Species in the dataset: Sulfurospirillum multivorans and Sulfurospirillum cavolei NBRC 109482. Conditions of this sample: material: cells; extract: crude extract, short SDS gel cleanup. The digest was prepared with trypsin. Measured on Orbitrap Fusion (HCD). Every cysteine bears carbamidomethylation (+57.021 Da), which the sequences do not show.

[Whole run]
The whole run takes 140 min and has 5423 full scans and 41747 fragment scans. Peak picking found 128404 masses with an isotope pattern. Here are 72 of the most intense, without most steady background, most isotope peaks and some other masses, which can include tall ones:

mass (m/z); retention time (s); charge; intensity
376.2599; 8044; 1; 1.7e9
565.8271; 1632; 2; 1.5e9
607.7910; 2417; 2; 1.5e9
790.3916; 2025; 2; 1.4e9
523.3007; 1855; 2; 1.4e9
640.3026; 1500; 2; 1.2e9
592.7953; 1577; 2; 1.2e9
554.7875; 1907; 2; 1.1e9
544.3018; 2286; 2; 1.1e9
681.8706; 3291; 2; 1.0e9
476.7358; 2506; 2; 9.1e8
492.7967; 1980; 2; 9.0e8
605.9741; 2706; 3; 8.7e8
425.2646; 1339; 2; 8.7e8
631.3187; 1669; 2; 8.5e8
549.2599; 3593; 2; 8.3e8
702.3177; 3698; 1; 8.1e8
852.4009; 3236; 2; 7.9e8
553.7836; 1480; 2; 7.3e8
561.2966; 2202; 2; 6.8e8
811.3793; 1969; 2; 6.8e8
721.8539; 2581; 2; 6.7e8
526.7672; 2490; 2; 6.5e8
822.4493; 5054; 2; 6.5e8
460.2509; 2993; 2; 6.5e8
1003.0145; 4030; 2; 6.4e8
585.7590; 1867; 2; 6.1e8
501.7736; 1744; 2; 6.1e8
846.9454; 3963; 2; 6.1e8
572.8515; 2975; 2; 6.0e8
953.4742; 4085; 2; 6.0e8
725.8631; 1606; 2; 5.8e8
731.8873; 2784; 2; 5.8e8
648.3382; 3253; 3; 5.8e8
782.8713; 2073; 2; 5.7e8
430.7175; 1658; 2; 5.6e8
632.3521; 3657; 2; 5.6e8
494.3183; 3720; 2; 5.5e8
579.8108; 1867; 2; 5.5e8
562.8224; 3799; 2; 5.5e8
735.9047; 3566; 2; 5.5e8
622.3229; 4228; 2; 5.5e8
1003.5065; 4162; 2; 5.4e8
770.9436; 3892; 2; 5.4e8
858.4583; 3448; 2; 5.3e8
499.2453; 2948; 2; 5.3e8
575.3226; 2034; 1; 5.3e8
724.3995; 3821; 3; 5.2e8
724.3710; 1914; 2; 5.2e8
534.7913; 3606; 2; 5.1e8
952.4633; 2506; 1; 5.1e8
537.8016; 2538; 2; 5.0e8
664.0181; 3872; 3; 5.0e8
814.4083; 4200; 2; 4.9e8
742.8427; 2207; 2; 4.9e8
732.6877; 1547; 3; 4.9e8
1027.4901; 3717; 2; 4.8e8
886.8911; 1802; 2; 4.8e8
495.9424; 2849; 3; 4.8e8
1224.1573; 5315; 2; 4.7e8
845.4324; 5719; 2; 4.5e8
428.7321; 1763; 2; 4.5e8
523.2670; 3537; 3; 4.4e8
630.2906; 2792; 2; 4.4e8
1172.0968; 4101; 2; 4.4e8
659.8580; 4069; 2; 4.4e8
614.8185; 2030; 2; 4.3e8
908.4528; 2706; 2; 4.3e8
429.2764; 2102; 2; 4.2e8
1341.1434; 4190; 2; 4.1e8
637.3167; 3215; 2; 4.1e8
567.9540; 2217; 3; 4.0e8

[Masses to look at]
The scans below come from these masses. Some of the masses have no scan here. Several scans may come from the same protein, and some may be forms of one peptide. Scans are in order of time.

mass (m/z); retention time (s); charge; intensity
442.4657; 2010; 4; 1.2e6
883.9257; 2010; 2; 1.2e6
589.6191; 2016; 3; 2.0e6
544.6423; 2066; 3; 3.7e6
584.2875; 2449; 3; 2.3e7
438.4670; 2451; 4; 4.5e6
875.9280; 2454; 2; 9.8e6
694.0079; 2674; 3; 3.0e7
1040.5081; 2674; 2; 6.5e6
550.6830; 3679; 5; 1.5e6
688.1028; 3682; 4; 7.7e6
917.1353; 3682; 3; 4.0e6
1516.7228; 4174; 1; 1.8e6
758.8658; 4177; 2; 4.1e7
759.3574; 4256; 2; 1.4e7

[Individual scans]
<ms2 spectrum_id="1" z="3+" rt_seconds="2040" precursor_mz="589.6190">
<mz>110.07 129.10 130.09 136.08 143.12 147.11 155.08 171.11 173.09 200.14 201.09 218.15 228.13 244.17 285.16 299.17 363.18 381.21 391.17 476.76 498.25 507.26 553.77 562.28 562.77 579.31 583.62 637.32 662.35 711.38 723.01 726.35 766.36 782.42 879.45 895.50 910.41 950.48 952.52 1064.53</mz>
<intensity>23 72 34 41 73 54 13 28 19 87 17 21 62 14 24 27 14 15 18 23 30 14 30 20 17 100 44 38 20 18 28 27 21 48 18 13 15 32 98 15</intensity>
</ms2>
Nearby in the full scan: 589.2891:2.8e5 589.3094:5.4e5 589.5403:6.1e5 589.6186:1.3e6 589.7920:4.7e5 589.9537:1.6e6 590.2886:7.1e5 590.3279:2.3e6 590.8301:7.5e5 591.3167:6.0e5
Ion assignments:
| m/z | ion |
|---|---|
| 147.11 | y1 +K |
| 218.15 | y2 +A |
| 381.21 | y3 +Y |
| 579.31 | y5 +PT |
| 726.35 | y6 +M[Oxidation] |
| 201.09 | b2 +EA |
| 129.10 | y1-H2O |
| 130.09 | y1-NH3 |
| 200.14 | y2-H2O |
| 562.28 | y5-NH3 |
| 662.35 | y6-CH4SO |
| 391.17 | b4-H2O |
| 910.41 | b8-H2O |
| 173.09 | a2 |
| 583.62 | prec-H2O(3+) |
| 110.07 | H immonium |
| 136.08 | Y immonium |
Candidate: EAAHFKDEIM[Oxidation]PTYAK
P(correct): 90%
Protein: Argininosuccinate synthase (argG, A0AA86ANM8)
Looks chimeric with: INALEPTYEK/2 at m/z 589.31, with b2 228.13, b3 299.17, y5 637.32, y6 766.36, y7 879.45, y8 950.48, y9 1064.53

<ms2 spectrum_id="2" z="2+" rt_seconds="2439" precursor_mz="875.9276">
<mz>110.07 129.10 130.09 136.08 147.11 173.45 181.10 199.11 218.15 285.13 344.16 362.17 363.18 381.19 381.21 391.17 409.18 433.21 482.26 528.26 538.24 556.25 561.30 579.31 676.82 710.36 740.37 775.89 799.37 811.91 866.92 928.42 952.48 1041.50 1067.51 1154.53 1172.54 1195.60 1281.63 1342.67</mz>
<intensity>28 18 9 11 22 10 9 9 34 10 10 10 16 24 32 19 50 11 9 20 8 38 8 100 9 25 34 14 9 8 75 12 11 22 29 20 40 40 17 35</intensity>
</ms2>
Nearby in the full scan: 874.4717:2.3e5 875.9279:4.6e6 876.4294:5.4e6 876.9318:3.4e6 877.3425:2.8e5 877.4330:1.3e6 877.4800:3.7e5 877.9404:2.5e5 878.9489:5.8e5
Compared with scan 1, this peptide measures about 15.99 Da lighter. Recurring here: that scan's y1, y2, y3 and y5. Moved by the same mass: that scan's y6 to 710.36.
Ion assignments:
| m/z | ion |
|---|---|
| 147.11 | y1 +K |
| 218.15 | y2 +A |
| 381.21 | y3 +Y |
| 482.26 | y4 +T |
| 579.31 | y5 +P |
| 710.36 | y6 +M |
| 952.48 | y8 +EI |
| 1067.51 | y9 +D |
| 1195.60 | y10 +K |
| 1342.67 | y11 +F |
| 740.37 | y12(2+) +H |
| 775.89 | y13(2+) +A |
| 409.18 | b4 |
| 556.25 | b5 +F |
| 799.37 | b7 +KD |
| 928.42 | b8 +E |
| 1041.50 | b9 +I |
| 1172.54 | b10 +M |
| 129.10 | y1-H2O |
| 130.09 | y1-NH3 |
| 561.30 | y5-H2O |
| 391.17 | b4-H2O |
| 538.24 | b5-H2O |
| 1154.53 | b10-H2O |
| 676.82 | b12-H2O(2+) |
| 381.19 | a4 |
| 528.26 | a5 |
| 866.92 | prec-H2O(2+) |
| 181.10 | internal-PT-H2O |
| 199.11 | internal-PT |
| 285.13 | internal-HF |
| 344.16 | internal-PTY-H2O |
| 362.17 | internal-PTY |
| 433.21 | internal-PTYA |
| 110.07 | H immonium |
| 136.08 | Y immonium |
Candidate: EAAHFKDEIMPTYAK
P(correct): 99%
Protein: Argininosuccinate synthase (argG, A0AA86ANM8)

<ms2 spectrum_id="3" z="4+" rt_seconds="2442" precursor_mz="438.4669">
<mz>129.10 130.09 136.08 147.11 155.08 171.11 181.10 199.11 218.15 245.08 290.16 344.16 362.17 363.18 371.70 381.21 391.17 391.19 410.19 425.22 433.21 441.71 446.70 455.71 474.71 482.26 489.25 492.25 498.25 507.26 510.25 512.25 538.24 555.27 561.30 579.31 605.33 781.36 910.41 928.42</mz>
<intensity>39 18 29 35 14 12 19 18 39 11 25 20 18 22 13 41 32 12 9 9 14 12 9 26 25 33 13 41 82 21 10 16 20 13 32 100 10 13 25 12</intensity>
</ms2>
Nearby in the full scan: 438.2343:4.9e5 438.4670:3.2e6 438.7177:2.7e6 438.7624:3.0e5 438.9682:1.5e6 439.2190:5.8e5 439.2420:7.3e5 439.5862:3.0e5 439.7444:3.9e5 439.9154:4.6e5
Same neutral mass as scan 2, in a different charge state and at about the same time. The peaks in common include scan 2's b8, y1, y2, y3, y4 and y5.
Ion assignments:
| m/z | ion |
|---|---|
| 147.11 | y1 +K |
| 218.15 | y2 +A |
| 381.21 | y3 +Y |
| 482.26 | y4 +T |
| 579.31 | y5 +P |
| 290.16 | y5(2+) |
| 928.42 | b8 |
| 129.10 | y1-H2O |
| 130.09 | y1-NH3 |
| 561.30 | y5-H2O |
| 391.17 | b4-H2O |
| 538.24 | b5-H2O |
| 781.36 | b7-H2O |
| 391.19 | b7-H2O(2+) |
| 910.41 | b8-H2O |
| 455.71 | b8-H2O(2+) |
| 512.25 | b9-H2O(2+) |
| 171.11 | internal-PT-CO |
| 181.10 | internal-PT-H2O |
| 199.11 | internal-PT |
| 245.08 | internal-DE |
| 344.16 | internal-PTY-H2O |
| 362.17 | internal-PTY |
| 433.21 | internal-PTYA |
| 136.08 | Y immonium |
Candidate: EAAHFKDEIMPTYAK
P(correct): 90%
Protein: Argininosuccinate synthase (argG, A0AA86ANM8)

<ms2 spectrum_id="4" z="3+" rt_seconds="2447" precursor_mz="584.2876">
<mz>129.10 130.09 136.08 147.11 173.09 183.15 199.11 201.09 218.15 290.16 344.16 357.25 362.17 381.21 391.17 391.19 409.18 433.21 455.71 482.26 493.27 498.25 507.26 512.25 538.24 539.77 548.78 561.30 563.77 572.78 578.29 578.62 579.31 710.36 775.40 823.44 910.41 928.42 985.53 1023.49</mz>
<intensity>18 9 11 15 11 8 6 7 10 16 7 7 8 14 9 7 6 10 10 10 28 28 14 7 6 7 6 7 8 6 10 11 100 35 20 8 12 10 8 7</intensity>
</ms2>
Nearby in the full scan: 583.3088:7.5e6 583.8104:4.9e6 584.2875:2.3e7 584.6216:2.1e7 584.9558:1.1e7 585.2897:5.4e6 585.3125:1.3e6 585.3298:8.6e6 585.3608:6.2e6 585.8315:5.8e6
Same neutral mass as scan 2, at another charge and at about the same time. Recurring here: scan 2's b4, b8, y1, y2, y3, y4, y5 and y6.
Ion assignments:
| m/z | ion |
|---|---|
| 147.11 | y1 +K |
| 218.15 | y2 +A |
| 381.21 | y3 +Y |
| 482.26 | y4 +T |
| 579.31 | y5 +P |
| 290.16 | y5(2+) |
| 710.36 | y6 +M |
| 823.44 | y7 +I |
| 201.09 | b2 +EA |
| 409.18 | b4 +AH |
| 928.42 | b8 |
| 129.10 | y1-H2O |
| 130.09 | y1-NH3 |
| 561.30 | y5-H2O |
| 391.17 | b4-H2O |
| 538.24 | b5-H2O |
| 391.19 | b7-H2O(2+) |
| 910.41 | b8-H2O |
| 455.71 | b8-H2O(2+) |
| 1023.49 | b9-H2O |
| 512.25 | b9-H2O(2+) |
| 173.09 | a2 |
| 578.29 | prec-H2O(3+) |
| 199.11 | internal-PT |
| 344.16 | internal-PTY-H2O |
| 362.17 | internal-PTY |
| 433.21 | internal-PTYA |
| 136.08 | Y immonium |
| 578.62 | prec-H2O(3+) 13C |
Candidate: EAAHFKDEIMPTYAK
P(correct): 99%
Protein: Argininosuccinate synthase (argG, A0AA86ANM8)

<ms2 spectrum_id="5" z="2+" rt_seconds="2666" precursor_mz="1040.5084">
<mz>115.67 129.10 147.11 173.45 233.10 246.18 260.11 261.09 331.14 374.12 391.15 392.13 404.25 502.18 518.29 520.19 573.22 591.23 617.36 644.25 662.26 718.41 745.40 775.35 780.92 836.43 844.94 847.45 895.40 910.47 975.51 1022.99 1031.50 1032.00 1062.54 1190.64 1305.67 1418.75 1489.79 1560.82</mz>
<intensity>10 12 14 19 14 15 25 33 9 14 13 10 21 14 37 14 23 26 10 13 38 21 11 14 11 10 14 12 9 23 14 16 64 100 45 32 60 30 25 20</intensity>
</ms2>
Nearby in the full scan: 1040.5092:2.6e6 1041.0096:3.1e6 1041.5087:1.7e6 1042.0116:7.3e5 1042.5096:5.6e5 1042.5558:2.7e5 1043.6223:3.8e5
Ion assignments:
| m/z | ion |
|---|---|
| 147.11 | y1 +K |
| 246.18 | y2 +V |
| 404.25 | y4 +GT |
| 518.29 | y5 +N |
| 617.36 | y6 +V |
| 718.41 | y7 +T |
| 847.45 | y8 +E |
| 975.51 | y9 +Q |
| 1062.54 | y10 +S |
| 1190.64 | y11 +K |
| 1305.67 | y12 +D |
| 1418.75 | y13 +I |
| 1489.79 | y14 +A |
| 745.40 | y14(2+) |
| 1560.82 | y15 +A |
| 780.92 | y15(2+) |
| 844.94 | y16(2+) +Q |
| 910.47 | y17(2+) +M |
| 261.09 | b2 +EM |
| 392.13 | b3 +M |
| 520.19 | b4 +Q |
| 591.23 | b5 +A |
| 662.26 | b6 +A |
| 775.35 | b7 +I |
| 129.10 | y1-H2O |
| 836.43 | y16-NH3(2+) |
| 374.12 | b3-H2O |
| 502.18 | b4-H2O |
| 573.22 | b5-H2O |
| 644.25 | b6-H2O |
| 233.10 | a2 |
| 1031.50 | prec-H2O(2+) |
| 1032.00 | prec-NH3(2+) |
| 260.11 | internal-MQ |
| 331.14 | internal-MQA |
| 391.15 | internal-MMQ |
Candidate: EMMQAAIDKSQETVNGTVK
P(correct): 99%
Protein: Argininosuccinate synthase (argG, A0AA86ANM8)

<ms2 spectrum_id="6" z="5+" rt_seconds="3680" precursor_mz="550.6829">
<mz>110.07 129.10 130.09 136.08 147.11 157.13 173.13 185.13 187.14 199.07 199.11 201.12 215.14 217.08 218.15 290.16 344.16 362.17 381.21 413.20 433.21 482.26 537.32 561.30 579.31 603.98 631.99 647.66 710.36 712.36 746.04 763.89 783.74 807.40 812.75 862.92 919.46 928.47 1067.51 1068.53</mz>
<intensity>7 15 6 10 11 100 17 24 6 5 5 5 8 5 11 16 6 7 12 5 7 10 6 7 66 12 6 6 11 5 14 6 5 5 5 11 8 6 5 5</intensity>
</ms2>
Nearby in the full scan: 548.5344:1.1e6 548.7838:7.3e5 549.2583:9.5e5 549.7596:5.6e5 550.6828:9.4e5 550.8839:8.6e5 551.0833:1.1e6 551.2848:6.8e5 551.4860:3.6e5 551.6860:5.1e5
Relative to scan 4, the neutral mass is about 998.54 Da heavier. Shared peaks include that scan's y1, y2, y3, y4, y5, y5(2+) and y6.
Ion assignments:
| m/z | ion |
|---|---|
| 147.11 | y1 +K |
| 218.15 | y2 +A |
| 381.21 | y3 +Y |
| 482.26 | y4 +T |
| 579.31 | y5 +P |
| 290.16 | y5(2+) |
| 710.36 | y6 +M |
| 1067.51 | y9 +DEI |
| 712.36 | y18(3+) |
| 746.04 | y19(3+) +T |
| 783.74 | y20(3+) +I |
| 812.75 | y21(3+) +S |
| 185.13 | b2 +AI |
| 129.10 | y1-H2O |
| 130.09 | y1-NH3 |
| 201.12 | y2-NH3 |
| 561.30 | y5-H2O |
| 157.13 | a2 |
| 187.14 | internal-IT-CO |
| 199.07 | internal-ES-H2O |
| 199.11 | internal-PT |
| 215.14 | internal-IT |
| 217.08 | internal-ES |
| 344.16 | internal-PTY-H2O |
| 362.17 | internal-PTY |
| 433.21 | internal-PTYA |
| 110.07 | H immonium |
| 136.08 | Y immonium |
Candidate: AIESITLDREAAHFKDEIMPTYAK
P(correct): 99%
Protein: Argininosuccinate synthase (argG, A0AA86ANM8)

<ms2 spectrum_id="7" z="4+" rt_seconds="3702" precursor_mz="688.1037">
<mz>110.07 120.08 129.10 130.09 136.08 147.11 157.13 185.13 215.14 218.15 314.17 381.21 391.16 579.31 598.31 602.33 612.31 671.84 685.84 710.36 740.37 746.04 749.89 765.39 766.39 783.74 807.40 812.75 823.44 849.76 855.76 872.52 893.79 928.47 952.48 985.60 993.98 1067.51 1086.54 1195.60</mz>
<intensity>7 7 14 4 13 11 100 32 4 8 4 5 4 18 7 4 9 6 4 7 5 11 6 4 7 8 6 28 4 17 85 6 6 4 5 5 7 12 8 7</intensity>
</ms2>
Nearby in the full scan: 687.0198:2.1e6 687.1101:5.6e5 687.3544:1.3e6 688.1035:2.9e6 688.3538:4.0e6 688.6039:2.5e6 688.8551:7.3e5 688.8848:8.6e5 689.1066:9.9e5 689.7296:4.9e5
The same neutral mass as scan 6, at another charge and at about the same time. Recurring here: that scan's y2, y3, y5, y6, y9, y19(3+), y20(3+) and y21(3+).
Ion assignments:
| m/z | ion |
|---|---|
| 147.11 | y1 +K |
| 218.15 | y2 +A |
| 381.21 | y3 +Y |
| 579.31 | y5 +PT |
| 710.36 | y6 +M |
| 823.44 | y7 +I |
| 952.48 | y8 +E |
| 1067.51 | y9 +D |
| 1195.60 | y10 +K |
| 598.31 | y10(2+) |
| 671.84 | y11(2+) +F |
| 740.37 | y12(2+) +H |
| 746.04 | y19(3+) |
| 783.74 | y20(3+) +I |
| 812.75 | y21(3+) +S |
| 855.76 | y22(3+) +E |
| 185.13 | b2 +AI |
| 314.17 | b3 +E |
| 129.10 | y1-H2O |
| 130.09 | y1-NH3 |
| 157.13 | a2 |
| 215.14 | internal-IT |
| 110.07 | H immonium |
| 120.08 | F immonium |
| 136.08 | Y immonium |
Candidate: AIESITLDREAAHFKDEIMPTYAK
P(correct): 99%
Protein: Argininosuccinate synthase (argG, A0AA86ANM8)

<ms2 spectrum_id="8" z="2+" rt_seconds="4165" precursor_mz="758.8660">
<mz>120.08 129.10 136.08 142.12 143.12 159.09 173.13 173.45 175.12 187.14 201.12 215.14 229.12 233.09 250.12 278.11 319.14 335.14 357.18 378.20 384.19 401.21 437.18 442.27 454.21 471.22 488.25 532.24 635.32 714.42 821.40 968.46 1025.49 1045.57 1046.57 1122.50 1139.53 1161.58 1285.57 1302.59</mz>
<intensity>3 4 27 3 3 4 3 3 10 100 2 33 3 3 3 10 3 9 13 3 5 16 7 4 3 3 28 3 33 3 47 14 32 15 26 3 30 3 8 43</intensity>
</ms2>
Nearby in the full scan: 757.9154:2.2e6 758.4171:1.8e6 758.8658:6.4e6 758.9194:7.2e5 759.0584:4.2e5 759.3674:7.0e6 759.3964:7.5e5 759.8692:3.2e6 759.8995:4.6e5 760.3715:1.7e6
Ion assignments:
| m/z | ion |
|---|---|
| 175.12 | y1 +R |
| 401.21 | y3 +PE |
| 488.25 | y4 +S |
| 635.32 | y5 +F |
| 821.40 | y6 +W |
| 968.46 | y7 +F |
| 1025.49 | y8 +G |
| 1139.53 | y9 +N |
| 1302.59 | y10 +Y |
| 215.14 | b2 +TI |
| 378.20 | b3 +Y |
| 384.19 | y3-NH3 |
| 471.22 | y4-NH3 |
| 1122.50 | y9-NH3 |
| 1285.57 | y10-NH3 |
| 532.24 | b5-NH3 |
| 187.14 | a2 |
| 250.12 | internal-YN-CO |
| 278.11 | internal-YN |
| 319.14 | internal-NGF |
| 335.14 | internal-YNG |
| 120.08 | F immonium |
| 136.08 | Y immonium |
| 159.09 | W immonium |
Candidate: TIYNGFWFSPER
P(correct): 99%
Protein: Argininosuccinate synthase (argG, A0AA86ANM8)

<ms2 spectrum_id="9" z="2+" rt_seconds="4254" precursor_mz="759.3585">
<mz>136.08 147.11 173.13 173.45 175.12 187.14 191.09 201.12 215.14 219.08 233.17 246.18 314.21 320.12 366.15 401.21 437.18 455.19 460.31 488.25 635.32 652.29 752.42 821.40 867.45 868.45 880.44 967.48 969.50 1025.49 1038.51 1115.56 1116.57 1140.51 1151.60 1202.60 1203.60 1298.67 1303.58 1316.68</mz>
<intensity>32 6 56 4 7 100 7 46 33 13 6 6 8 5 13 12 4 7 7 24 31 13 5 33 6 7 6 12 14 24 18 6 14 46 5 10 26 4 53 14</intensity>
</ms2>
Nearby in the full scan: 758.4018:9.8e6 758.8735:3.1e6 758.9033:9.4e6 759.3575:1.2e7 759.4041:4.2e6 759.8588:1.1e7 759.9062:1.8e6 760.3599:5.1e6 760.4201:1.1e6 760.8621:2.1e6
Relative to scan 8, the neutral mass is about 0.99 Da heavier. Recurring here: scan 8's b2, y1, y3, y4, y5, y6 and y8. Shifted by that mass: that scan's y9 to 1140.51, y10 to 1303.58.
Ion assignments:
| m/z | ion |
|---|---|
| 175.12 | y1 +R |
| 401.21 | y3 +PE |
| 488.25 | y4 +S |
| 635.32 | y5 +F |
| 821.40 | y6 +W |
| 1025.49 | y8 +GF |
| 1140.51 | y9 +N[Deamidated] |
| 1303.58 | y10 +Y |
| 652.29 | y10(2+) |
| 215.14 | b2 +TI |
| 187.14 | a2 |
| 320.12 | internal-N[Deamidated]GF |
| 136.08 | Y immonium |
Candidate: TIYN[Deamidated]GFWFSPER
P(correct): 90%
Protein: Argininosuccinate synthase (argG, A0AA86ANM8)

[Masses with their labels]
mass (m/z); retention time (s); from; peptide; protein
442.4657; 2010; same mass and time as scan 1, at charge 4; EAAHFKDEIM[Oxidation]PTYAK; argG
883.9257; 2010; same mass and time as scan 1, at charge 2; EAAHFKDEIM[Oxidation]PTYAK; argG
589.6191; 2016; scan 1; EAAHFKDEIM[Oxidation]PTYAK; argG
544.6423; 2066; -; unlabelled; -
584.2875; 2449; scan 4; EAAHFKDEIMPTYAK; argG
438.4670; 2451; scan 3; EAAHFKDEIMPTYAK; argG
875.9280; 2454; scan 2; EAAHFKDEIMPTYAK; argG
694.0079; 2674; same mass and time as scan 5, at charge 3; EMMQAAIDKSQETVNGTVK; argG
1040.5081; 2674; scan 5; EMMQAAIDKSQETVNGTVK; argG
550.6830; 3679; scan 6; AIESITLDREAAHFKDEIMPTYAK; argG
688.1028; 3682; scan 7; AIESITLDREAAHFKDEIMPTYAK; argG
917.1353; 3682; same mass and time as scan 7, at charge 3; AIESITLDREAAHFKDEIMPTYAK; argG
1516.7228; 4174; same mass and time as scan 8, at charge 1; TIYNGFWFSPER; argG
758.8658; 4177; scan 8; TIYNGFWFSPER; argG
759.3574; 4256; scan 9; TIYN[Deamidated]GFWFSPER; argG

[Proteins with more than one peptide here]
- Scans 1, 2, 3, 4, 5, 6, 7, 8 and 9: 4 peptides of Argininosuccinate synthase (argG, A0AA86ANM8). These scans cover residues 292-346 of its 409 residues.